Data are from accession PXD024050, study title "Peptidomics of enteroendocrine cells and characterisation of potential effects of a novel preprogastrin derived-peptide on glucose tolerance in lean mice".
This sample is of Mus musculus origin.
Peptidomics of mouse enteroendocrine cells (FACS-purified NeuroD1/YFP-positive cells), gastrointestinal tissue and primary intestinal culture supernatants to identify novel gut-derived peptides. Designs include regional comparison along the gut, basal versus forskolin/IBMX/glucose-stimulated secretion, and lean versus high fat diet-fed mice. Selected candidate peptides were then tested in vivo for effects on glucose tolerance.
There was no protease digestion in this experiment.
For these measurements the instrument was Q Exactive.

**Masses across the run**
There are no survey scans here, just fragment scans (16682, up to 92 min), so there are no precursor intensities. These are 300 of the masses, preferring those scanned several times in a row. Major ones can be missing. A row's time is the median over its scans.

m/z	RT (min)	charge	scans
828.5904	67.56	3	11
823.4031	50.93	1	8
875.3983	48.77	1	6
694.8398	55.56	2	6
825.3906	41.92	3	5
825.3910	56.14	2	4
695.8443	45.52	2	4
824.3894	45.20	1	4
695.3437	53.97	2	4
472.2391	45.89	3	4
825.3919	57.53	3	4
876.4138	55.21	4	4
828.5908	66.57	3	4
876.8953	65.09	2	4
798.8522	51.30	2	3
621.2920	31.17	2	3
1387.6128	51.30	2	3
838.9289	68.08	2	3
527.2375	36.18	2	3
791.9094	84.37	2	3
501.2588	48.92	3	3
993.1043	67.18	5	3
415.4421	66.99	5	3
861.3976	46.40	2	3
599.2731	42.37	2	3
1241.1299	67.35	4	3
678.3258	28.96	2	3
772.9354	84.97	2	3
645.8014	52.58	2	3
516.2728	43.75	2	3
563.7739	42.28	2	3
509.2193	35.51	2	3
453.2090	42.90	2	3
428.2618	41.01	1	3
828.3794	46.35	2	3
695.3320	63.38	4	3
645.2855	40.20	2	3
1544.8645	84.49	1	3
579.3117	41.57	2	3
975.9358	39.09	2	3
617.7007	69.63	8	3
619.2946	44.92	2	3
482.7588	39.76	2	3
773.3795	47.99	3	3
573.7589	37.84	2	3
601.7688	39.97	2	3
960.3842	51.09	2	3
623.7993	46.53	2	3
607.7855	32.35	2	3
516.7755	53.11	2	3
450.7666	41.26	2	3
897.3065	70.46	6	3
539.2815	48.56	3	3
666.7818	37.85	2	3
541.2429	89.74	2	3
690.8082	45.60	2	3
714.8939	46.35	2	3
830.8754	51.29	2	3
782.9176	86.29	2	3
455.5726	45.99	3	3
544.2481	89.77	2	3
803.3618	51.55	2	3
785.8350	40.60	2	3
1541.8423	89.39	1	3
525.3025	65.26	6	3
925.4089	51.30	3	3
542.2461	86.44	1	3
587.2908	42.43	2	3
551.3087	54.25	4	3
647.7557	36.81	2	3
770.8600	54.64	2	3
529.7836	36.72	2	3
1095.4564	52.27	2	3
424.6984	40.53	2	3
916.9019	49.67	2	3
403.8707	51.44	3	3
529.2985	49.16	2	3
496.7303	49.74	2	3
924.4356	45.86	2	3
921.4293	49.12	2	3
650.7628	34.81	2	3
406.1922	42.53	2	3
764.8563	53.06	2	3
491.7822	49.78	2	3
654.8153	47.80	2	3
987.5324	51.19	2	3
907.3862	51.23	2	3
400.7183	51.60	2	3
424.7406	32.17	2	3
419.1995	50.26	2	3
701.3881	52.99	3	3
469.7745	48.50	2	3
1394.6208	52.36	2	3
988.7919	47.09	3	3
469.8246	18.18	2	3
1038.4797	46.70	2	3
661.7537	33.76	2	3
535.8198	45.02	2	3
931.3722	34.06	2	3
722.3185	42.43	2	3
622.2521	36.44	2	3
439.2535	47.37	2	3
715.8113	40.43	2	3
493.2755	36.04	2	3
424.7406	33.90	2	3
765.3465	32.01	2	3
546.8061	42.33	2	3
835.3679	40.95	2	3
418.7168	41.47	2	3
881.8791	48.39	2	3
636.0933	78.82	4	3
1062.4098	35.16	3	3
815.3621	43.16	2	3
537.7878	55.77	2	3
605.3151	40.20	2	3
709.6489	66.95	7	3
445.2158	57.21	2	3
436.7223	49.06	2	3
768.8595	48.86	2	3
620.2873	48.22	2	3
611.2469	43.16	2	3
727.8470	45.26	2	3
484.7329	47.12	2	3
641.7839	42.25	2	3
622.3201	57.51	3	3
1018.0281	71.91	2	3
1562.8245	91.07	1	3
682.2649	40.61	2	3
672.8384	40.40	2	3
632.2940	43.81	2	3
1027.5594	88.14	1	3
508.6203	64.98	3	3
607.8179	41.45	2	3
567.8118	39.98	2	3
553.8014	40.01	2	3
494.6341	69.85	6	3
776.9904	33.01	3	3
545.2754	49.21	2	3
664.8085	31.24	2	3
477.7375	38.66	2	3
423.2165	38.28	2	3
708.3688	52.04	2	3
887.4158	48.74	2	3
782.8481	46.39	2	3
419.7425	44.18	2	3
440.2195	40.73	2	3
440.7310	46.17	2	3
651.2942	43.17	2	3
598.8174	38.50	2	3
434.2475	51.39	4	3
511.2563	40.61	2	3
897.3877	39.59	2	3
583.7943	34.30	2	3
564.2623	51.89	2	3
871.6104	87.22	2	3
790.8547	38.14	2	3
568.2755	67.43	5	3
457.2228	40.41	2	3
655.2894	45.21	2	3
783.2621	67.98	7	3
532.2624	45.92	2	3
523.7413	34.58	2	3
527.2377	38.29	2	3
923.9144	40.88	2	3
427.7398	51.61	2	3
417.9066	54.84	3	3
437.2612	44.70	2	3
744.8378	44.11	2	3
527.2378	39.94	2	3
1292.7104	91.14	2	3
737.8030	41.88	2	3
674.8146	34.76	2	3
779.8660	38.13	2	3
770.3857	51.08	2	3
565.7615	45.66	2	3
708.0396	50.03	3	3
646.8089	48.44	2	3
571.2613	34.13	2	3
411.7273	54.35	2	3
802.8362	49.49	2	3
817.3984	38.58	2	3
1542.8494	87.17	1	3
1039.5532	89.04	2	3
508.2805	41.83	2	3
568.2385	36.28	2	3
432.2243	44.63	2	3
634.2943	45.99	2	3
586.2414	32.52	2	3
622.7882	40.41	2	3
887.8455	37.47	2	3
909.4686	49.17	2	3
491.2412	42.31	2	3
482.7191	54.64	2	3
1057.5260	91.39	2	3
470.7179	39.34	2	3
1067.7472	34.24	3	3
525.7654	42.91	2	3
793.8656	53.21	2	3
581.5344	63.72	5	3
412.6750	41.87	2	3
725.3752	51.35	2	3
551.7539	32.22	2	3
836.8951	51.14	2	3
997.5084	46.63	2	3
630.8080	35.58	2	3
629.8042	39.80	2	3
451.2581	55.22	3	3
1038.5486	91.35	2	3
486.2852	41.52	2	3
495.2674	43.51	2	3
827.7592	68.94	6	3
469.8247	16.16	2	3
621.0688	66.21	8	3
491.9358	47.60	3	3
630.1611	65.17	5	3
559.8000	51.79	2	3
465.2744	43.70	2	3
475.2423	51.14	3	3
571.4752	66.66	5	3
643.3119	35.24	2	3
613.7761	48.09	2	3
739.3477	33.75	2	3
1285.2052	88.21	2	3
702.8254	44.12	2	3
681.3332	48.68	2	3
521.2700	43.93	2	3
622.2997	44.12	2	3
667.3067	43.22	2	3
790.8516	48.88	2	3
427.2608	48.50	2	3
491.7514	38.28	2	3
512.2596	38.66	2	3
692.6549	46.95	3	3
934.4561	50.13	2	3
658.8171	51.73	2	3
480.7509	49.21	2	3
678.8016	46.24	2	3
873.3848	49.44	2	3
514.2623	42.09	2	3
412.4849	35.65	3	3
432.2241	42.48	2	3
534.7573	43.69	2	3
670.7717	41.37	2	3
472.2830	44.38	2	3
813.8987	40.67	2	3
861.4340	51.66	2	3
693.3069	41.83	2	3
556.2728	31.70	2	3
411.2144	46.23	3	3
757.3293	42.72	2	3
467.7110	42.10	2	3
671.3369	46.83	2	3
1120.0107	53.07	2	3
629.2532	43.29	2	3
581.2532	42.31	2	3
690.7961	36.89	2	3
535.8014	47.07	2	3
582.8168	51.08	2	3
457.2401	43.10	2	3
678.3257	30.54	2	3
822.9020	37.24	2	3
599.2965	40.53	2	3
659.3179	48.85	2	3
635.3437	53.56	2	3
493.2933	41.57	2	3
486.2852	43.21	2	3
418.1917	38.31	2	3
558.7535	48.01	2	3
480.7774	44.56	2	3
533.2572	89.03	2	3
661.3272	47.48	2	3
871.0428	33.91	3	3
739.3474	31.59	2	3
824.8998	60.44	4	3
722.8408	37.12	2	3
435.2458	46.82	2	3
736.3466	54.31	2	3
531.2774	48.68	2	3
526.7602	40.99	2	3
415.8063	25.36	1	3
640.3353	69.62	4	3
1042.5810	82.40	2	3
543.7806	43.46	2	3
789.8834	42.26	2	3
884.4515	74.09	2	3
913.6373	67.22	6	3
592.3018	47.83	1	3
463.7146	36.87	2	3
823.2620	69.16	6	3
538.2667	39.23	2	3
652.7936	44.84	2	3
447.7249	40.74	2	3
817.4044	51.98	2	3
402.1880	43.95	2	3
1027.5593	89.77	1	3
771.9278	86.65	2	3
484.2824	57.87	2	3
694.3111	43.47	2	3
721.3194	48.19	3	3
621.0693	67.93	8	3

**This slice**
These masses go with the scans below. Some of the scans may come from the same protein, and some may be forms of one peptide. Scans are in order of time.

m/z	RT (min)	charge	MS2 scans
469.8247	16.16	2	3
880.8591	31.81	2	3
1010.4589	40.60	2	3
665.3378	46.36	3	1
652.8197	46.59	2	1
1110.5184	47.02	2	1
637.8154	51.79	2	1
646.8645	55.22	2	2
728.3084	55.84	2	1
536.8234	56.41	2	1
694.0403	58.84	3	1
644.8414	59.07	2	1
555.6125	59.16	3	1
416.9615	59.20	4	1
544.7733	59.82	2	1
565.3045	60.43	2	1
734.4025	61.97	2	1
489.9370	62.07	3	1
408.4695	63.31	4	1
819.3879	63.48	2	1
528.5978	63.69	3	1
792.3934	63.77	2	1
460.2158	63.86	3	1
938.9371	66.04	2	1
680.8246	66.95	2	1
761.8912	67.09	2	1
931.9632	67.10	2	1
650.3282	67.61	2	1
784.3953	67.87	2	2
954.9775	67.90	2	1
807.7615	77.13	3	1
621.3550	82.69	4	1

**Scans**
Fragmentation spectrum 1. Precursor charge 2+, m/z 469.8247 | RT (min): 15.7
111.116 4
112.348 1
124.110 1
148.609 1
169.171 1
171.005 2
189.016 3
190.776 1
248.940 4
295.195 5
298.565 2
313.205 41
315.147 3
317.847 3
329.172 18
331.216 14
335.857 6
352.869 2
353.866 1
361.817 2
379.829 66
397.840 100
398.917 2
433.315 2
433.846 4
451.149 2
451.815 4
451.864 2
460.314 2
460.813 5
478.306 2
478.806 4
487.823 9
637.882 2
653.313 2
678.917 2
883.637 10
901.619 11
Peptide call: no confident match

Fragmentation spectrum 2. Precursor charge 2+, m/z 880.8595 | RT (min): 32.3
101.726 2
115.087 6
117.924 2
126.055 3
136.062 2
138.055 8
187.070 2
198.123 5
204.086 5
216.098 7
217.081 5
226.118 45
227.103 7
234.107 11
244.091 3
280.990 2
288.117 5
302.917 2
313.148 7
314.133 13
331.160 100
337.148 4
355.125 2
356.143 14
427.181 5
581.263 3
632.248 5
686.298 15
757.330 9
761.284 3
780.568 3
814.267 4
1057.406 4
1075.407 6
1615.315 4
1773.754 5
Peptide call: TADSAGEEGGEAPEEPQS
How sure: 90%
Source protein: 14-3-3 protein sigma (Sfn, O70456)
Peak labels:
| m/z | ion |
|---|---|
| 187.070 | int. AD |
| 198.123 | int. PQ-28 |
| 216.098 | y2-18 |
| 217.081 | y2-17 |
| 226.118 | int. PQ |
| 227.103 | int. PE |
| 234.107 | y2 |
| 244.091 | int. EGG |
| 288.117 | b3 |
| 313.148 | y3-18 |
| 314.133 | y3-17 |
| 331.160 | y3 |
| 356.143 | int. PEE |
| 427.181 | int. EAPE |
| 632.248 | b7 |
| 686.298 | y6 |
| 757.330 | y7 |
| 761.284 | b8 |
| 1057.406 | b12-18 |
| 1075.407 | b12 |

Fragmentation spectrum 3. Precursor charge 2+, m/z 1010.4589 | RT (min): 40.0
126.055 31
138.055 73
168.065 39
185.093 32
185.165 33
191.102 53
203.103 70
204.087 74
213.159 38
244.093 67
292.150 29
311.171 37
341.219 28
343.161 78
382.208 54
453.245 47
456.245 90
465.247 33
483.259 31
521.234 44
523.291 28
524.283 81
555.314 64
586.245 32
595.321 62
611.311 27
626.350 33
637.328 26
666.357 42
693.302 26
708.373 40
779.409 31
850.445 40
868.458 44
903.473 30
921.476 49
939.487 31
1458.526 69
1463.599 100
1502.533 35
Peptide call: LVQDVANNTNEEAGDGTTTA
How sure: 90%
Source protein: 60 kDa heat shock protein, mitochondrial (Hspd1, P63038)
Peak labels:
| m/z | ion |
|---|---|
| 185.165 | a2 |
| 191.102 | y2 |
| 213.159 | b2 |
| 244.093 | int. AGD |
| 292.150 | y3 |
| 341.219 | b3 |
| 343.161 | int. VQD |
| 456.245 | b4 |
| 555.314 | b5 |
| 626.350 | b6 |
| 693.302 | y8 |

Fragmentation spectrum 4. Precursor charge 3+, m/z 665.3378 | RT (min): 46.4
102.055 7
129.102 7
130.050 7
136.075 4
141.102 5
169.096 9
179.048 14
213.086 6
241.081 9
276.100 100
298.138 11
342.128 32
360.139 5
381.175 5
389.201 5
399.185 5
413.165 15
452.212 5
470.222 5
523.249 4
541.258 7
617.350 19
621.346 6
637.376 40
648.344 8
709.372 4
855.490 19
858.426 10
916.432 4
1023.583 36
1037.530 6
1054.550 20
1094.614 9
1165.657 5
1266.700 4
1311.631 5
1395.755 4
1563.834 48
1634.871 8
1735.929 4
Peptide call: (+42.01)-SETAPAETAAPAPVEKSPAK
How sure: 90%
Source protein: Histone H1.5 (H1-5, P43276)
Peak labels:
| m/z | ion |
|---|---|
| 102.055 | a1 |
| 129.102 | y1-18 |
| 130.050 | b1 |
| 141.102 | int. AP-28 |
| 169.096 | int. AP |
| 241.081 | b2-18 |
| 298.138 | int. PAE |
| 342.128 | b3-18 |
| 360.139 | b3 |
| 399.185 | int. ETAP |
| 413.165 | b4-18 |
| 470.222 | int. PAETA |
| 541.258 | int. PAETAA |
| 855.490 | y8 |
| 1023.583 | y10 |
| 1094.614 | y11 |
| 1165.657 | y12 |
| 1266.700 | y13 |
| 1395.755 | y14 |
| 1563.834 | y16 |
| 1634.871 | y17 |
| 1735.929 | y18 |

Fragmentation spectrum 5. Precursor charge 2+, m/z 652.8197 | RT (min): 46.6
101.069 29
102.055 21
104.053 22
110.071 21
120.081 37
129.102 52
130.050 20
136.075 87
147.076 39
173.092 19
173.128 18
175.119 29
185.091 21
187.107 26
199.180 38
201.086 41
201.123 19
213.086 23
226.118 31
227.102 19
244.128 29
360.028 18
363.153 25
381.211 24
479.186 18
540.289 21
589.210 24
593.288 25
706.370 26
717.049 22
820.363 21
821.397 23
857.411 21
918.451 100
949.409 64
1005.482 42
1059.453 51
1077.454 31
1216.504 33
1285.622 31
Peptide call: EAVSPDISTTER
How sure: 99%
Source protein: Collagen alpha-2(VI) chain (Col6a2, Q02788)
Peak labels:
| m/z | ion |
|---|---|
| 102.055 | a1 |
| 173.092 | a2 |
| 175.119 | y1 |
| 201.086 | b2 |
| 593.288 | y5 |
| 706.370 | y6 |
| 821.397 | y7 |
| 918.451 | y8 |
| 1005.482 | y9 |

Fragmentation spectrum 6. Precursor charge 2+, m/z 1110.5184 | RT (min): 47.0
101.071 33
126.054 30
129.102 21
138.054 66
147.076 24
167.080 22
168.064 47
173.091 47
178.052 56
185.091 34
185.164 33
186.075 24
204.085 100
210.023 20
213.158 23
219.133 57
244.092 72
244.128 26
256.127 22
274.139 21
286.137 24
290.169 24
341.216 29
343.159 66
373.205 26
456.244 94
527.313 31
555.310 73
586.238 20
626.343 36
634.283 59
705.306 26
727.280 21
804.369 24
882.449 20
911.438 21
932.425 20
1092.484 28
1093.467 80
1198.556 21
Relative to scan 3, the neutral mass is about 200.12 Da heavier. The peaks in common include that scan's b2, b3, b4, b5 and b6.
Peptide call: LVQDVANNTNEEAGDGTTTATV
How sure: 90%
Source protein: 60 kDa heat shock protein, mitochondrial (Hspd1, P63038)
Peak labels:
| m/z | ion |
|---|---|
| 101.071 | imm(Q) |
| 185.164 | a2 |
| 213.158 | b2 |
| 219.133 | y2 |
| 244.092 | int. AGD |
| 256.127 | int. TTA-18 |
| 274.139 | int. TTA |
| 286.137 | int. DVA |
| 290.169 | y3 |
| 341.216 | b3 |
| 343.159 | int. VQD |
| 373.205 | y4-18 |
| 456.244 | b4 |
| 527.313 | a5 |
| 555.310 | b5 |
| 626.343 | b6 |
| 804.369 | y9-18 |
| 1198.556 | b11 |

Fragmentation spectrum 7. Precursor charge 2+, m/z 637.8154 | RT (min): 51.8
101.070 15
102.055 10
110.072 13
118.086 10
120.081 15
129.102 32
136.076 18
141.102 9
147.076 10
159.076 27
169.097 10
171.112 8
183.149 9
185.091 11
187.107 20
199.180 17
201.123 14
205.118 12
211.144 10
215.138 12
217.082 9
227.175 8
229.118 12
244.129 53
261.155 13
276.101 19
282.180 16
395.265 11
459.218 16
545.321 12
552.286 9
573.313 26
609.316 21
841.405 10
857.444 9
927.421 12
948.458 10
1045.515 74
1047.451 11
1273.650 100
Peptide call: SAAPLDRETESV
How sure: 90%
Source protein: Cadherin-17 (Cdh17, Q9R100)
Peak labels:
| m/z | ion |
|---|---|
| 102.055 | imm(E) |
| 118.086 | y1 |
| 159.076 | b2 |
| 187.107 | y2-18 |
| 205.118 | y2 |
| 282.180 | int. APL |
| 948.458 | y8 |
| 1045.515 | y9 |

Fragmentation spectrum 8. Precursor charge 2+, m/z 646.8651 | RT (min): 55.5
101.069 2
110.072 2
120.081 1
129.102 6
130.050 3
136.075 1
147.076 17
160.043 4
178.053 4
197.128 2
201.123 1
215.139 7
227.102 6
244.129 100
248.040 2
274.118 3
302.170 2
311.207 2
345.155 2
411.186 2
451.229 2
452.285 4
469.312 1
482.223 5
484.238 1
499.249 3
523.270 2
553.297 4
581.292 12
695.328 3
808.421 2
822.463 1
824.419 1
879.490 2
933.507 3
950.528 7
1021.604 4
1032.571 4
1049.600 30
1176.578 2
Peptide call: KILNPPSEAVPQ
How sure: 90%
Source protein: BPI fold-containing family A member 2 (Bpifa2, P07743)
Peak labels:
| m/z | ion |
|---|---|
| 130.050 | y1-17 |
| 147.076 | y1 |
| 197.128 | int. VP |
| 227.102 | y2-17 |
| 244.129 | y2 |
| 411.186 | int. PPSE |
| 452.285 | b4-17 |
| 469.312 | b4 |
| 482.223 | int. PPSEA |
| 484.238 | int. PSEAV |
| 581.292 | int. PPSEAV |
| 824.419 | y8 |
| 879.490 | b8 |
| 933.507 | b9-17 |
| 950.528 | b9 |
| 1021.604 | a10 |
| 1032.571 | b10-17 |
| 1049.600 | b10 |

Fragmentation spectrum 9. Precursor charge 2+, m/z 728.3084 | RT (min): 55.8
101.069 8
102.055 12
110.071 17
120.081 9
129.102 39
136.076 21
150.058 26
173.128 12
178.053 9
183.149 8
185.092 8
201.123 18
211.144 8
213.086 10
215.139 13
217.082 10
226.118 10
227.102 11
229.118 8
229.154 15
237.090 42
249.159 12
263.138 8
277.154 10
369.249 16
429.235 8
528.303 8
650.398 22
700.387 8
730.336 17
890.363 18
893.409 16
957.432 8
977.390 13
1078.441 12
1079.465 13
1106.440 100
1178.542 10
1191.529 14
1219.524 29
Peptide call: TVRDEEC(+57.02)SELSM
How sure: 99%
Source protein: Major urinary protein 11 (Mup11, P04938) (or a close relative)
Peak labels:
| m/z | ion |
|---|---|
| 102.055 | imm(E) |
| 150.058 | y1 |
| 173.128 | a2 |
| 201.123 | b2 |
| 217.082 | int. SE |
| 237.090 | y2 |
| 730.336 | b6 |
| 890.363 | b7 |
| 977.390 | b8 |
| 1078.441 | a9 |
| 1106.440 | b9 |
| 1191.529 | a10 |
| 1219.524 | b10 |

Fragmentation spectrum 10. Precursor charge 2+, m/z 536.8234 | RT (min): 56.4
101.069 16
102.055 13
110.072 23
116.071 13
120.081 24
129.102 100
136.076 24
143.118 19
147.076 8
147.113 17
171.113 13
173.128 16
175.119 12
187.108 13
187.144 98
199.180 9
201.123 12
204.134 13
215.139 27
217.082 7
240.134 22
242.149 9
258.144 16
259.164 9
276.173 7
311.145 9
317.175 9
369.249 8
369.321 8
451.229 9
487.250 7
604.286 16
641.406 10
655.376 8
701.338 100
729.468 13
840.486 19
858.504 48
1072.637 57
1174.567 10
Peptide call: TIEGNKLIGK
How sure: 90%
Source protein: Fatty acid-binding protein, intestinal (Fabp2, P55050)
Peak labels:
| m/z | ion |
|---|---|
| 102.055 | imm(E) |
| 129.102 | y1-18 |
| 147.113 | y1 |
| 187.108 | y2-17 |
| 187.144 | a2 |
| 204.134 | y2 |
| 215.139 | b2 |
| 729.468 | y7 |
| 840.486 | y8-18 |
| 858.504 | y8 |
| 1072.637 | parent |

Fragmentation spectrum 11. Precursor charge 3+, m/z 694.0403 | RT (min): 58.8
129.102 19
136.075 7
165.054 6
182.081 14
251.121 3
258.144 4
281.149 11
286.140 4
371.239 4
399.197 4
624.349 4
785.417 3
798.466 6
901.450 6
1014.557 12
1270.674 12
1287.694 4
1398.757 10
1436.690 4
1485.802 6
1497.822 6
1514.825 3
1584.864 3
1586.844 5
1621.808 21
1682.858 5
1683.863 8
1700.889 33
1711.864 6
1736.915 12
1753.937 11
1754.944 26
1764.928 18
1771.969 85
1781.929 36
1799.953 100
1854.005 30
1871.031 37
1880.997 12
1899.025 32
Peptide call: EPAKIDAFRASLSKLGDVY
How sure: 60%
Source protein: Phosphoglycerate kinase 1 (Pgk1, P09411), if the peptide is right
Peak labels:
| m/z | ion |
|---|---|
| 136.075 | imm(Y) |
| 182.081 | y1 |
| 281.149 | y2 |
| 286.140 | int. LGD |
| 1514.825 | b14 |
| 1771.969 | a17 |
| 1799.953 | b17 |
| 1854.005 | y17 |
| 1871.031 | a18 |
| 1880.997 | b18-18 |
| 1899.025 | b18 |

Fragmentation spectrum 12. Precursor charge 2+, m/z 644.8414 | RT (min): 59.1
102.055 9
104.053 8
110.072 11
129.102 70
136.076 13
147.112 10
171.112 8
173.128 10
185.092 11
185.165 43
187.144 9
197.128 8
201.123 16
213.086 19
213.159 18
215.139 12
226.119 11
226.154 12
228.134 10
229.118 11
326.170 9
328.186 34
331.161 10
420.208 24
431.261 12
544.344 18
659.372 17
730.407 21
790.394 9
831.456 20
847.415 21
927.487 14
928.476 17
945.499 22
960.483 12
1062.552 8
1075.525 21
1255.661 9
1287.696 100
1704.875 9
Peptide call: ETLNTADLGNLK
How sure: 99%
Source protein: BPI fold-containing family A member 2 (Bpifa2, P07743)
Peak labels:
| m/z | ion |
|---|---|
| 102.055 | a1 |
| 129.102 | y1-18 |
| 147.112 | y1 |
| 213.086 | b2-18 |
| 326.170 | b3-18 |
| 431.261 | y4 |
| 544.344 | y5 |
| 659.372 | y6 |
| 730.407 | y7 |
| 831.456 | y8 |
| 927.487 | y9-18 |
| 928.476 | y9-17 |
| 945.499 | y9 |

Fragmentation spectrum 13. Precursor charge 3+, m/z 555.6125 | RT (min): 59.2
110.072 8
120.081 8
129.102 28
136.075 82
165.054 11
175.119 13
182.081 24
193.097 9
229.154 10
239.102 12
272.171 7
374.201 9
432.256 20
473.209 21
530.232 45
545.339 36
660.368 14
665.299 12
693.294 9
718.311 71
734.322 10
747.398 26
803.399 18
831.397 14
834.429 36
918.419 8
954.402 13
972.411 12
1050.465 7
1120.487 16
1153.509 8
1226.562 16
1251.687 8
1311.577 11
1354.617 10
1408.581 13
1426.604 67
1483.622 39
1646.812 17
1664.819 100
Peptide call: YGREPDLSSDIKER
How sure: 99%
Source protein: Major urinary protein 11 (Mup11, P04938) (or a close relative)
Peak labels:
| m/z | ion |
|---|---|
| 136.075 | imm(Y) |
| 175.119 | y1 |
| 193.097 | a2 |
| 374.201 | y6^2+ |
| 432.256 | y3 |
| 545.339 | y4 |
| 660.368 | y5 |
| 718.311 | b6 |
| 747.398 | y6 |
| 803.399 | a7 |
| 831.397 | b7 |
| 834.429 | y7 |
| 1120.487 | b10 |
| 1664.819 | parent |
Likely also present: RGGSDGYGSGRGFGDGY, 3+, precursor 555.57. Ions: y1 182.081, y2 239.102, b5 473.209, b6 530.232, b7 693.294, y10 972.411, b11 1050.465, b14 1311.577, b15 1426.604, b16 1483.622

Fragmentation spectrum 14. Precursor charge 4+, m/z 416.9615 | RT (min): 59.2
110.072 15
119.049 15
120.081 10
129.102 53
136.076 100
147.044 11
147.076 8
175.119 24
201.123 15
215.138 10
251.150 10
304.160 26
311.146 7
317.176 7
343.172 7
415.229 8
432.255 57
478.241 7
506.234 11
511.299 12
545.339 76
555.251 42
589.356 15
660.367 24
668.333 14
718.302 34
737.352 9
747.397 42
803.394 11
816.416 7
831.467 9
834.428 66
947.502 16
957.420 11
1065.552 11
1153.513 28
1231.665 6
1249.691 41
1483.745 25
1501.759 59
The same neutral mass as scan 13, in a different charge state and at about the same time. Shared peaks include that scan's y1, y3, y4, y5, y6 and y7.
Peptide call: YGREPDLSSDIKER
How sure: 99%
Source protein: Major urinary protein 11 (Mup11, P04938) (or a close relative)
Peak labels:
| m/z | ion |
|---|---|
| 136.076 | imm(Y) |
| 175.119 | y1 |
| 201.123 | int. LS |
| 304.160 | y2 |
| 343.172 | int. GRE |
| 415.229 | y3-17 |
| 432.255 | y3 |
| 478.241 | a4 |
| 506.234 | b4 |
| 545.339 | y4 |
| 660.367 | y5 |
| 747.397 | y6 |
| 816.416 | y7-18 |
| 834.428 | y7 |
| 1483.745 | y13-18 |
| 1501.759 | y13 |

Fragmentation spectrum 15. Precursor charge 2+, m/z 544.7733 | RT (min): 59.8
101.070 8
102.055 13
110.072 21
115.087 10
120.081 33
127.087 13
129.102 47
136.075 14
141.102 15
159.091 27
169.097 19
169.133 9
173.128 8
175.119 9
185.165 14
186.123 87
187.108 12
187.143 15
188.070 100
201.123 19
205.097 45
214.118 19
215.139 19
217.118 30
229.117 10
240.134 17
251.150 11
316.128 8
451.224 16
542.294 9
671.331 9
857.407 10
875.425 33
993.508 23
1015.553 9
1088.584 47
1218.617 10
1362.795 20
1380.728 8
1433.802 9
Peptide call: NVEKINGEW
How sure: 70%
Source protein: Major urinary protein 11 (Mup11, P04938) (or a close relative), if the peptide is right
Peak labels:
| m/z | ion |
|---|---|
| 102.055 | imm(E) |
| 159.091 | imm(W) |
| 186.123 | a2 |
| 205.097 | y1 |
| 214.118 | b2 |
| 316.128 | y2-18 |
| 857.407 | y7-18 |
| 875.425 | y7 |

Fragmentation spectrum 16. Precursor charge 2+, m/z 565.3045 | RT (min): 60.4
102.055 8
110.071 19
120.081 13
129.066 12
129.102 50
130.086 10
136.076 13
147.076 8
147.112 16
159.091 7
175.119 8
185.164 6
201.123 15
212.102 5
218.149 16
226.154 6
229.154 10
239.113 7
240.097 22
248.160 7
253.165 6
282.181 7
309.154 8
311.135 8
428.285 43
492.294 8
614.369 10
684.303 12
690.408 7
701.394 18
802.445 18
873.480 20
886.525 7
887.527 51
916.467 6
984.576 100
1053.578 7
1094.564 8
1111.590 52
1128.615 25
Peptide call: QQATSWPLAK
How sure: 99%
Source protein: BPI fold-containing family A member 2 (Bpifa2, P07743)
Peak labels:
| m/z | ion |
|---|---|
| 129.102 | y1-18 |
| 130.086 | y1-17 |
| 147.112 | y1 |
| 159.091 | imm(W) |
| 201.123 | y2-17 |
| 218.149 | y2 |
| 239.113 | b2-18 |
| 240.097 | b2-17 |
| 282.181 | int. PLA |
| 311.135 | b3-17 |
| 428.285 | y4 |
| 614.369 | y5 |
| 684.303 | b6-18 |
| 701.394 | y6 |
| 802.445 | y7 |
| 873.480 | y8 |

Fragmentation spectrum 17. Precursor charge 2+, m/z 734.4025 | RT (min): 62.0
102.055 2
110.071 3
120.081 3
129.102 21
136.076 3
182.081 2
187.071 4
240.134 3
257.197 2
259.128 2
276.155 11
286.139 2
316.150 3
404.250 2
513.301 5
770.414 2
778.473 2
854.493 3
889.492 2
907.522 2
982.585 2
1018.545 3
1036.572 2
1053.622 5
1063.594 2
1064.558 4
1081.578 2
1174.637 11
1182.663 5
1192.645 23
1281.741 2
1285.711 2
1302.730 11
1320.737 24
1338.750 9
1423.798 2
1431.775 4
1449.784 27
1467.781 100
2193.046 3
Peptide call: EGVEAKRFFKKE
How sure: 99%
Source protein: Fatty acid-binding protein, intestinal (Fabp2, P55050)
Peak labels:
| m/z | ion |
|---|---|
| 102.055 | a1 |
| 120.081 | imm(F) |
| 187.071 | b2 |
| 259.128 | y2-17 |
| 276.155 | y2 |
| 286.139 | b3 |
| 404.250 | y3 |
| 770.414 | b7 |
| 854.493 | y6 |
| 982.585 | y7 |
| 1053.622 | y8 |
| 1064.558 | b9 |
| 1174.637 | b10-18 |
| 1182.663 | y9 |
| 1192.645 | b10 |
| 1281.741 | y10 |
| 1302.730 | b11-18 |
| 1320.737 | b11 |
| 1338.750 | y11 |

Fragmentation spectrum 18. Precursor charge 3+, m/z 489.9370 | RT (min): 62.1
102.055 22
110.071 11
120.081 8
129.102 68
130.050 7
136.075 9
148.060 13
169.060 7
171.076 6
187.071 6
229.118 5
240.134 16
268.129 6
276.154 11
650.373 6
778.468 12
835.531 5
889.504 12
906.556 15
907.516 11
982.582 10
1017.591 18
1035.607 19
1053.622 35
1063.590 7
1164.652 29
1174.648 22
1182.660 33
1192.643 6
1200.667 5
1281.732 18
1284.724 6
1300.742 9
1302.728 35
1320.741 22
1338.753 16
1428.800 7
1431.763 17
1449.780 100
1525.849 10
Same neutral mass as scan 17, at another charge and at about the same time. Shared peaks include scan 17's b10, b11, y2, y7, y8, y9, y10 and y11.
Peptide call: EGVEAKRFFKKE
How sure: 99%
Source protein: Fatty acid-binding protein, intestinal (Fabp2, P55050)
Peak labels:
| m/z | ion |
|---|---|
| 102.055 | a1 |
| 120.081 | imm(F) |
| 130.050 | y1-18 |
| 148.060 | y1 |
| 169.060 | b2-18 |
| 187.071 | b2 |
| 229.118 | int. VE |
| 268.129 | b3-18 |
| 276.154 | y2 |
| 982.582 | y7 |
| 1035.607 | y8-18 |
| 1053.622 | y8 |
| 1164.652 | y9-18 |
| 1182.660 | y9 |
| 1192.643 | b10 |
| 1281.732 | y10 |
| 1302.728 | b11-18 |
| 1320.741 | b11 |
| 1338.753 | y11 |

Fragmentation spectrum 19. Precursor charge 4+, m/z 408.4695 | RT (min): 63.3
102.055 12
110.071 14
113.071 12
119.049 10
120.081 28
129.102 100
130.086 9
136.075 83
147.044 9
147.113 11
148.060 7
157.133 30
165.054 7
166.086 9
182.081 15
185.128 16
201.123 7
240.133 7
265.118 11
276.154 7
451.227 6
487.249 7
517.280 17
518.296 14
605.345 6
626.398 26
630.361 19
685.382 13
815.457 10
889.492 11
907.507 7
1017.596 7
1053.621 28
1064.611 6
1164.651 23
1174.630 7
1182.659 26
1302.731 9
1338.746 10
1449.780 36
Compared with scan 17, this peptide measures about 163.06 Da heavier. Shared peaks include scan 17's y2, y8, y9 and y11.
Peptide call: YEGVEAKRFFKKE
How sure: 85%
Source protein: Fatty acid-binding protein, intestinal (Fabp2, P55050)
Peak labels:
| m/z | ion |
|---|---|
| 102.055 | imm(E) |
| 120.081 | imm(F) |
| 136.075 | imm(Y) |
| 148.060 | y1 |
| 265.118 | a2 |
| 276.154 | y2 |
| 1053.621 | y8 |
| 1164.651 | y9-18 |
| 1182.659 | y9 |
| 1338.746 | y11 |
| 1449.780 | y12-18 |

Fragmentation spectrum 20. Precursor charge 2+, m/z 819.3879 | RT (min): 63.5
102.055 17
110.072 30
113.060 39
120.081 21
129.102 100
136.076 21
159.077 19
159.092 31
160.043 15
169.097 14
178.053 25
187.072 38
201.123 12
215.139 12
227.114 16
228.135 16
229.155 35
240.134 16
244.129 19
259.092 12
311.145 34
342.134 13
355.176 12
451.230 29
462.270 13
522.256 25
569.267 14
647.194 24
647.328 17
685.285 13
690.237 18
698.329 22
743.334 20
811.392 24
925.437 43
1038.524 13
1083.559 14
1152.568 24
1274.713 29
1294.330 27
Peptide call: GEEGLNLNLEDVQAH
How sure: 90%
Source protein: 60 kDa heat shock protein, mitochondrial (Hspd1, P63038)
Peak labels:
| m/z | ion |
|---|---|
| 102.055 | imm(E) |
| 110.072 | imm(H) |
| 159.077 | a2 |
| 187.072 | b2 |
| 227.114 | y2 |
| 355.176 | y3 |
| 569.267 | y5 |
| 811.392 | y7 |
| 925.437 | y8 |
| 1038.524 | y9 |
| 1152.568 | y10 |

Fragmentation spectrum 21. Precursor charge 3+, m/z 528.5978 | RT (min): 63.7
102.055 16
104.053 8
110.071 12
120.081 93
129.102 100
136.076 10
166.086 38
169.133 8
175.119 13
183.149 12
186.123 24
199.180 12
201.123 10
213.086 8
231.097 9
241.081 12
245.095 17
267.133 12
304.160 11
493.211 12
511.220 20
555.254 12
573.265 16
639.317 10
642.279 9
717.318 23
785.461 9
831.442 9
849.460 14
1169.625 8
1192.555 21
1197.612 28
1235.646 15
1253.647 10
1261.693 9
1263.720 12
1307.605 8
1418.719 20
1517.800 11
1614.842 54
Peptide call: EEGKFSGPLKPM(+15.99)TF
How sure: 90%
Source protein: Cadherin-17 (Cdh17, Q9R100)
Peak labels:
| m/z | ion |
|---|---|
| 102.055 | a1 |
| 104.053 | imm(M) |
| 120.081 | imm(F) |
| 166.086 | y1 |
| 186.123 | int. GK |
| 231.097 | a2 |
| 241.081 | b2-18 |
| 245.095 | int. PM(+15.99) |
| 267.133 | y2 |
| 493.211 | y4-18 |
| 511.220 | y4 |
| 573.265 | b5-18 |
| 639.317 | y5 |
| 717.318 | b7-18 |
| 831.442 | y7-18 |
| 849.460 | y7 |
| 1253.647 | b12-64 |
| 1261.693 | y12-64 |

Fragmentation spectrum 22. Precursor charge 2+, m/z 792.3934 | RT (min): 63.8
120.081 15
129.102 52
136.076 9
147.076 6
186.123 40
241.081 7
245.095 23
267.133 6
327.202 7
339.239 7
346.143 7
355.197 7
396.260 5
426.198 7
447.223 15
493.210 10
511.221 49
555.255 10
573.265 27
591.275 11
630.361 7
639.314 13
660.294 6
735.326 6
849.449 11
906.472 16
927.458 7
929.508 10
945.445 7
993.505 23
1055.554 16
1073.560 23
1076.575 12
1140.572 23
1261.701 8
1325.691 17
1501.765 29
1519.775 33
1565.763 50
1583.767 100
Same neutral mass as scan 21, at another charge and at about the same time. Recurring here: scan 21's y2, y4, y5 and y7.
Peptide call: EEGKFSGPLKPM(+15.99)TF
How sure: 99%
Source protein: Cadherin-17 (Cdh17, Q9R100)
Peak labels:
| m/z | ion |
|---|---|
| 120.081 | imm(F) |
| 241.081 | b2-18 |
| 267.133 | y2 |
| 339.239 | int. PLK |
| 346.143 | int. PM(+15.99)T |
| 355.197 | int. SGPL |
| 396.260 | int. GPLK |
| 426.198 | b4-18 |
| 447.223 | y4-64 |
| 493.210 | y4-18 |
| 511.221 | y4 |
| 573.265 | b5-18 |
| 591.275 | b5 |
| 639.314 | y5 |
| 660.294 | b6-18 |
| 735.326 | b7 |
| 849.449 | y7 |
| 906.472 | y8 |
| 927.458 | b9-18 |
| 929.508 | y9-64 |
| 993.505 | y9 |
| 1055.554 | b10-18 |
| 1073.560 | b10 |
| 1076.575 | y10-64 |
| 1140.572 | y10 |
| 1325.691 | y12 |
| 1583.767 | parent |

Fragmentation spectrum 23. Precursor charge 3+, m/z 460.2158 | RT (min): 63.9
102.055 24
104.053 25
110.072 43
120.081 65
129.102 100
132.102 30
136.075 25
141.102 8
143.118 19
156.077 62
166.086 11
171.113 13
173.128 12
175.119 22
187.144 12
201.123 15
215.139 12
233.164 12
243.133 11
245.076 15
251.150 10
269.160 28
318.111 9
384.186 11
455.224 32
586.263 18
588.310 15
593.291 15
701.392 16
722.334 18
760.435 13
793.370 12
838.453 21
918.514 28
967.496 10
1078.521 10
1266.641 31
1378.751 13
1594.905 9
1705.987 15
Peptide call: KTTFDEAMADLH
How sure: 99%
Source protein: 14-3-3 protein sigma (Sfn, O70456)
Peak labels:
| m/z | ion |
|---|---|
| 102.055 | imm(E) |
| 104.053 | imm(M) |
| 110.072 | imm(H) |
| 120.081 | imm(F) |
| 156.077 | y1 |
| 251.150 | y2-18 |
| 269.160 | y2 |
| 318.111 | int. MAD |
| 384.186 | y3 |
| 455.224 | y4 |
| 586.263 | y5 |
| 593.291 | b5 |
| 722.334 | b6 |
| 793.370 | b7 |

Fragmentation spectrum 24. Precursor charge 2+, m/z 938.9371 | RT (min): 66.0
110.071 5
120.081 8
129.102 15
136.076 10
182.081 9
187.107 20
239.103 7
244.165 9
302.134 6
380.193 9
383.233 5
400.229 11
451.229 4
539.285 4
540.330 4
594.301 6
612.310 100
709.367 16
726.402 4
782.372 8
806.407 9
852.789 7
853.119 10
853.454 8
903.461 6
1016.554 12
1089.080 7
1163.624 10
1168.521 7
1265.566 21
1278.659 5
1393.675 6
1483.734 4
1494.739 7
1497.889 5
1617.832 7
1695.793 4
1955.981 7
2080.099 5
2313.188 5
Peptide call: TRAAPDPPPLFDDTSGGY
How sure: 99%
Source protein: Protein YIF1A (Yif1a, Q91XB7)
Peak labels:
| m/z | ion |
|---|---|
| 120.081 | imm(F) |
| 136.076 | imm(Y) |
| 182.081 | y1 |
| 239.103 | y2 |
| 400.229 | b4 |
| 594.301 | b6-18 |
| 612.310 | b6 |
| 709.367 | b7 |
| 782.372 | b15-18^2+ |
| 806.407 | b8 |
| 903.461 | b9 |
| 1016.554 | b10 |
| 1163.624 | b11 |
| 1168.521 | y11 |
| 1265.566 | y12 |
| 1278.659 | b12 |
| 1393.675 | b13 |
| 1494.739 | b14 |
| 1695.793 | b17 |

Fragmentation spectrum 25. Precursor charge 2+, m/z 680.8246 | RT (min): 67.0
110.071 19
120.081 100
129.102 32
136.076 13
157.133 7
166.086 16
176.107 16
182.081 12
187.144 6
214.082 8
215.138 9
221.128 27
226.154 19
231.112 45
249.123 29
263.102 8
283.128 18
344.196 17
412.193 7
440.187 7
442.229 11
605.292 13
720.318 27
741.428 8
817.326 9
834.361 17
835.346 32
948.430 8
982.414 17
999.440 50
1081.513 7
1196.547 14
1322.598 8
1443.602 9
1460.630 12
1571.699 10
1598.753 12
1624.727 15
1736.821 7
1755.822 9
Peptide call: FTIPKTDYDNF
How sure: 90%
Source protein: Major urinary protein 11 (Mup11, P04938) (or a close relative)
Peak labels:
| m/z | ion |
|---|---|
| 120.081 | imm(F) |
| 136.076 | imm(Y) |
| 166.086 | y1 |
| 187.144 | int. TI-28 |
| 215.138 | int. TI |
| 221.128 | a2 |
| 226.154 | int. PK |
| 231.112 | b2-18 |
| 249.123 | b2 |
| 263.102 | y2-17 |
| 344.196 | b3-18 |
| 442.229 | int. PKTD |
| 605.292 | int. PKTDY |
| 720.318 | int. PKTDYD |
| 982.414 | y8-17 |
| 999.440 | y8 |
| 1081.513 | b9 |
| 1196.547 | y10-17 |
Likely also present: SSGAHGEEGSARMWKALTY, 3+, precursor 679.99. Ions: y1 182.081, y2 283.128, b5 440.187, b14 1443.602, b15 1571.699, y14 1598.753, b17 1755.822

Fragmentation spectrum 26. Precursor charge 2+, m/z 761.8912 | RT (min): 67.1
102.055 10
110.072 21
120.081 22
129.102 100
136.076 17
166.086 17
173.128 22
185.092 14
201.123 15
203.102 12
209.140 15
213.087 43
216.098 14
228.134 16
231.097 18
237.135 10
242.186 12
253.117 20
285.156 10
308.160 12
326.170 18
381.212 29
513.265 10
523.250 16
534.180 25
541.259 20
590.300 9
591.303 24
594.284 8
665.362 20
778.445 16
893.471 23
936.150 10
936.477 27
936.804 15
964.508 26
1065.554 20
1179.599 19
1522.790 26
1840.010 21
Against scan 12, the neutral mass is about 234.10 Da heavier. Shifted by that mass: that scan's y1 to 381.212 (y3 here), y4 to 665.362 (y6 here), y5 to 778.445 (y7 here), y6 to 893.471 (y8 here), y7 to 964.508 (y9 here).
Peptide call: ETLNTADLGNLKSF
How sure: 99%
Source protein: BPI fold-containing family A member 2 (Bpifa2, P07743)
Peak labels:
| m/z | ion |
|---|---|
| 102.055 | a1 |
| 120.081 | imm(F) |
| 166.086 | y1 |
| 203.102 | a2 |
| 213.087 | b2-18 |
| 216.098 | int. NT |
| 228.134 | int. LN |
| 231.097 | b2 |
| 242.186 | int. LK |
| 253.117 | y2 |
| 285.156 | int. LGN |
| 326.170 | b3-18 |
| 381.212 | y3 |
| 541.259 | b5-18 |
| 590.300 | y11^2+ |
| 665.362 | y6 |
| 778.445 | y7 |
| 893.471 | y8 |
| 964.508 | y9 |
| 1065.554 | y10 |
| 1179.599 | y11 |

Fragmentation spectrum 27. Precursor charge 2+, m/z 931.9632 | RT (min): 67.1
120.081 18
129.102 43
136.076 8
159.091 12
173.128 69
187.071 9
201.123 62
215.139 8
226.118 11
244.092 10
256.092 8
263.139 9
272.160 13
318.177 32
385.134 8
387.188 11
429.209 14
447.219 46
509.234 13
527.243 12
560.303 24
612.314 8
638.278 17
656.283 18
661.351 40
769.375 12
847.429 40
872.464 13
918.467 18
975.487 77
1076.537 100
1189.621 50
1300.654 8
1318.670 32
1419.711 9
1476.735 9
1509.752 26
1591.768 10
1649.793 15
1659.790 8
Peptide call: SLADGTELTGAWTIEGNK
How sure: 99%
Source protein: Fatty acid-binding protein, intestinal (Fabp2, P55050)
Peak labels:
| m/z | ion |
|---|---|
| 129.102 | y1-18 |
| 159.091 | imm(W) |
| 173.128 | a2 |
| 187.071 | int. AD |
| 201.123 | b2 |
| 215.139 | int. LT |
| 244.092 | int. ADG |
| 272.160 | b3 |
| 318.177 | y3 |
| 387.188 | b4 |
| 429.209 | y4-18 |
| 447.219 | y4 |
| 527.243 | b6-18 |
| 560.303 | y5 |
| 656.283 | b7-18 |
| 661.351 | y6 |
| 769.375 | b8-18 |
| 847.429 | y7 |
| 918.467 | y8 |
| 975.487 | y9 |
| 1076.537 | y10 |
| 1189.621 | y11 |
| 1300.654 | y12-18 |
| 1318.670 | y12 |
| 1419.711 | y13 |
| 1476.735 | y14 |
| 1591.768 | y15 |

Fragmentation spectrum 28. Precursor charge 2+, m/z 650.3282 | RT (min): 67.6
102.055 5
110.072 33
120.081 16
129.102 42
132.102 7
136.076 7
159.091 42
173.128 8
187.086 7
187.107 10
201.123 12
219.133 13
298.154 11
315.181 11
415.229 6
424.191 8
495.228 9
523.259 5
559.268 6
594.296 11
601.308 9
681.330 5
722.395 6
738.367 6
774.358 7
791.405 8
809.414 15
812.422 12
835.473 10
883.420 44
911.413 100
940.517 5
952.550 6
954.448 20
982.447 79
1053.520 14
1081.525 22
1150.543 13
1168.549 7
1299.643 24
Peptide call: (+42.01)-MWKASAGHAVSI
How sure: 99%
Source protein: Src substrate cortactin (Cttn, Q60598)
Peak labels:
| m/z | ion |
|---|---|
| 110.072 | imm(H) |
| 132.102 | y1 |
| 159.091 | imm(W) |
| 187.107 | int. VS |
| 201.123 | y2-18 |
| 219.133 | y2 |
| 315.181 | int. WK |
| 559.268 | b4 |
| 774.358 | b7 |
| 812.422 | y9 |
| 883.420 | a8 |
| 911.413 | b8 |
| 940.517 | y10 |
| 982.447 | b9 |
| 1053.520 | a10 |
| 1081.525 | b10 |
| 1150.543 | b11-18 |
| 1168.549 | b11 |
| 1299.643 | parent |

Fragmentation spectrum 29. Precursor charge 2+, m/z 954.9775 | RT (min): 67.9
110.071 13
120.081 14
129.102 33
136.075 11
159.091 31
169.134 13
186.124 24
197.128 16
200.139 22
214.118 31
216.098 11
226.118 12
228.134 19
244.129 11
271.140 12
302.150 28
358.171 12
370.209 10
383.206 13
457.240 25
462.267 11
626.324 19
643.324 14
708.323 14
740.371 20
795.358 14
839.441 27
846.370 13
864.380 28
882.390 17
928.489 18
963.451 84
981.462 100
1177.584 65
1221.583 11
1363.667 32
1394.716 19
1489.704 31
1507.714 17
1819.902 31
Peptide call: VLGEHGDSSVPVWSGVNVA
How sure: 90%
Source protein: L-lactate dehydrogenase A chain (Ldha, P06151)
Peak labels:
| m/z | ion |
|---|---|
| 110.071 | imm(H) |
| 159.091 | imm(W) |
| 169.134 | int. VP-28 |
| 186.124 | int. VN-28 |
| 197.128 | int. VP |
| 214.118 | int. VN |
| 226.118 | int. SGV-18 |
| 244.129 | int. SGV |
| 271.140 | int. GVN |
| 358.171 | int. SGVN |
| 370.209 | int. GVNV |
| 383.206 | int. PVW |
| 626.324 | int. PVWSGV |
| 708.323 | b7 |
| 795.358 | b8 |
| 864.380 | b9-18 |
| 882.390 | b9 |
| 928.489 | y9 |
| 963.451 | b10-18 |
| 981.462 | b10 |
| 1177.584 | b12 |
| 1363.667 | b13 |
| 1489.704 | b15-18 |
| 1507.714 | b15 |
| 1819.902 | b18 |

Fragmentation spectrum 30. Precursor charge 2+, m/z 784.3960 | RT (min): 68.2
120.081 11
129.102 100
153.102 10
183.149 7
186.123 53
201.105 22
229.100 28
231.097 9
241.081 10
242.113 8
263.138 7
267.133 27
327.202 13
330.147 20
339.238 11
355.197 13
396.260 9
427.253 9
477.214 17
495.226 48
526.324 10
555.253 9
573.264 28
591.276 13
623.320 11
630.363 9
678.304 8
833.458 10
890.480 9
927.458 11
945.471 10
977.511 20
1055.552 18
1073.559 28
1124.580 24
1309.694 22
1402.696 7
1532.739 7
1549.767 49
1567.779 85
Compared with scan 21, this peptide measures about 15.99 Da lighter. Shared peaks include that scan's y2. Moved by the same mass: scan 21's y4 to 495.226, y5 to 623.320, y7 to 833.458.
Peptide call: EEGKFSGPLKPMTF
How sure: 99%
Source protein: Cadherin-17 (Cdh17, Q9R100)
Peak labels:
| m/z | ion |
|---|---|
| 120.081 | imm(F) |
| 186.123 | int. GK |
| 201.105 | int. PM-28 |
| 229.100 | int. PM |
| 231.097 | a2 |
| 241.081 | b2-18 |
| 242.113 | int. SGP |
| 267.133 | y2 |
| 330.147 | int. PMT |
| 339.238 | int. PLK |
| 355.197 | int. SGPL |
| 396.260 | int. GPLK |
| 477.214 | y4-18 |
| 495.226 | y4 |
| 573.264 | b5-18 |
| 591.276 | b5 |
| 623.320 | y5 |
| 678.304 | b6 |
| 833.458 | y7 |
| 890.480 | y8 |
| 927.458 | b9-18 |
| 945.471 | b9 |
| 977.511 | y9 |
| 1055.552 | b10-18 |
| 1073.559 | b10 |
| 1124.580 | y10 |
| 1309.694 | y12 |
| 1402.696 | b13 |
| 1567.779 | parent |

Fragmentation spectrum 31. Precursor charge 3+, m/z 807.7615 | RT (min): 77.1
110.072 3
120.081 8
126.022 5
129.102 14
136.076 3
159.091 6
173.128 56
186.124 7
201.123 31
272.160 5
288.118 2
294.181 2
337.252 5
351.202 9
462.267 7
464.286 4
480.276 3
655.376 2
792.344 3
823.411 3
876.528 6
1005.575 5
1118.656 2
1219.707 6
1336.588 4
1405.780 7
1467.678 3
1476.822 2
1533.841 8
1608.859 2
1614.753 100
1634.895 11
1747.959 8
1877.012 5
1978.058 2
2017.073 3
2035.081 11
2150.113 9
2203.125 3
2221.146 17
Against scan 27, this peptide measures about 558.35 Da heavier. Shared peaks include scan 27's b2 and b3. Shifted by that mass: scan 27's y3 to 876.528 (y8 here), y4 to 1005.575 (y9 here), y5 to 1118.656 (y10 here), y6 to 1219.707 (y11 here), y7 to 1405.780 (y12 here).
Peptide call: SLADGTELTGAWTIEGNKLIGKF
How sure: 99%
Source protein: Fatty acid-binding protein, intestinal (Fabp2, P55050)
Peak labels:
| m/z | ion |
|---|---|
| 120.081 | imm(F) |
| 159.091 | imm(W) |
| 173.128 | a2 |
| 186.124 | int. GK |
| 201.123 | b2 |
| 272.160 | b3 |
| 288.118 | int. GTE |
| 294.181 | y2 |
| 351.202 | y3 |
| 464.286 | y4 |
| 876.528 | y8 |
| 1005.575 | y9 |
| 1118.656 | y10 |
| 1219.707 | y11 |
| 1405.780 | y12 |
| 1476.822 | y13 |
| 1533.841 | y14 |
| 1634.895 | y15 |
| 1747.959 | y16 |
| 1877.012 | y17 |
| 1978.058 | y18 |
| 2017.073 | y19-18 |
| 2035.081 | y19 |
| 2150.113 | y20 |
| 2203.125 | y21-18 |
| 2221.146 | y21 |

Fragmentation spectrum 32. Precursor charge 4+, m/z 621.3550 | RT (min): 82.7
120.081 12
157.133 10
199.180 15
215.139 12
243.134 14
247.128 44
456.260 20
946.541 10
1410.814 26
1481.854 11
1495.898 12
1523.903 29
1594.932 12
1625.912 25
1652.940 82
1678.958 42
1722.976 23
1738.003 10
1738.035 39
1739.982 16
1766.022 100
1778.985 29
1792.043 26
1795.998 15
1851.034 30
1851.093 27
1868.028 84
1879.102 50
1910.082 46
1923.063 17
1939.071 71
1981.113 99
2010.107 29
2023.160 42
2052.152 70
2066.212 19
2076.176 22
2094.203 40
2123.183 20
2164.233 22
Peptide call: NRTRQAVITKELIEIISGAAALD
How sure: 90%
Source protein: ATP synthase F(1) complex subunit gamma, mitochondrial (Atp5f1c, Q91VR2)
Peak labels:
| m/z | ion |
|---|---|
| 243.134 | b6^3+ |
| 247.128 | y2 |
| 1410.814 | b12 |
| 1495.898 | a13 |
| 1523.903 | b13 |
| 1652.940 | b14 |
| 1738.003 | y17-18 |
| 1738.035 | a15 |
| 1766.022 | b15 |
| 1879.102 | b16 |
| 2023.160 | b18 |
| 2066.212 | a19 |
| 2076.176 | b19-18 |
| 2094.203 | b19 |

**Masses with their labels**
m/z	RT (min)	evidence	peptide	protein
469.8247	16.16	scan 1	not assigned	-
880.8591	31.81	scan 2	TADSAGEEGGEAPEEPQS	Sfn
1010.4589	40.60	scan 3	LVQDVANNTNEEAGDGTTTA	Hspd1
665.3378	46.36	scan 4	(+42.01)-SETAPAETAAPAPVEKSPAK	H1-5
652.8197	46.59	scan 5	EAVSPDISTTER	Col6a2
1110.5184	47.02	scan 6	LVQDVANNTNEEAGDGTTTATV	Hspd1
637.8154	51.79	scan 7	SAAPLDRETESV	Cdh17
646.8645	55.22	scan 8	KILNPPSEAVPQ	Bpifa2
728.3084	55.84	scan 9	TVRDEEC(+57.02)SELSM	Mup11 (or a close relative)
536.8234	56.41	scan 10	TIEGNKLIGK	Fabp2
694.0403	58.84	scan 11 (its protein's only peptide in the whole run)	EPAKIDAFRASLSKLGDVY (uncertain)	Pgk1, if the peptide is right (rests on one peptide)
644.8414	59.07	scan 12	ETLNTADLGNLK	Bpifa2
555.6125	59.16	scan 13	YGREPDLSSDIKER	Mup11 (or a close relative)
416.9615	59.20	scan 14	YGREPDLSSDIKER	Mup11 (or a close relative)
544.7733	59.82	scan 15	NVEKINGEW (uncertain)	Mup11 (or a close relative), if the peptide is right
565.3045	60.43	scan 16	QQATSWPLAK	Bpifa2
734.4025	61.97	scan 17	EGVEAKRFFKKE	Fabp2
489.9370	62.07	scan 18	EGVEAKRFFKKE	Fabp2
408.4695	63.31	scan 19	YEGVEAKRFFKKE	Fabp2
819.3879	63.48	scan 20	GEEGLNLNLEDVQAH	Hspd1
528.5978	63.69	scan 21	EEGKFSGPLKPM(+15.99)TF	Cdh17
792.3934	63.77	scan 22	EEGKFSGPLKPM(+15.99)TF	Cdh17
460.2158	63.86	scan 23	KTTFDEAMADLH	Sfn
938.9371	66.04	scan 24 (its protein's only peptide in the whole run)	TRAAPDPPPLFDDTSGGY	Yif1a (rests on one peptide)
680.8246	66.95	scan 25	FTIPKTDYDNF	Mup11 (or a close relative)
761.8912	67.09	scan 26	ETLNTADLGNLKSF	Bpifa2
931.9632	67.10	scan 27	SLADGTELTGAWTIEGNK	Fabp2
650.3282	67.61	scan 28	(+42.01)-MWKASAGHAVSI	Cttn
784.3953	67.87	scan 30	EEGKFSGPLKPMTF	Cdh17
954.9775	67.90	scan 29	VLGEHGDSSVPVWSGVNVA	Ldha
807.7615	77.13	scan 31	SLADGTELTGAWTIEGNKLIGKF	Fabp2
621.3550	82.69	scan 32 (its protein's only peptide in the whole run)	NRTRQAVITKELIEIISGAAALD	Atp5f1c (rests on one peptide)

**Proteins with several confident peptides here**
- Scans 2 and 23: 2 peptides of 14-3-3 protein sigma (Sfn, O70456). These scans cover residues 195-206 and 231-248 of its 248 residues.
- Scans 3, 6 and 20: 3 peptides of 60 kDa heat shock protein, mitochondrial (Hspd1, P63038). These scans cover residues 97-118 and 326-340 of its 573 residues.
- Scans 7, 21, 22 and 30: 2 peptides of Cadherin-17 (Cdh17, Q9R100). These scans cover residues 22-35 and 620-631 of its 827 residues.
- Scans 8, 12, 16 and 26: 4 peptides of BPI fold-containing family A member 2 (Bpifa2, P07743). These scans cover residues 33-44, 54-63 and 68-81 of its 235 residues.
- Scans 9, 13, 14 and 25: 3 peptides of Major urinary protein 11 (Mup11, P04938). These scans cover residues 77-88, 109-119 and 139-152 of its 181 residues. Each could also come from a close relative. Scan 15 may belong here too.
- Scans 10, 17, 18, 19, 27 and 31: 5 peptides of Fatty acid-binding protein, intestinal (Fabp2, P55050). These scans cover residues 72-94 and 120-132 of its 132 residues.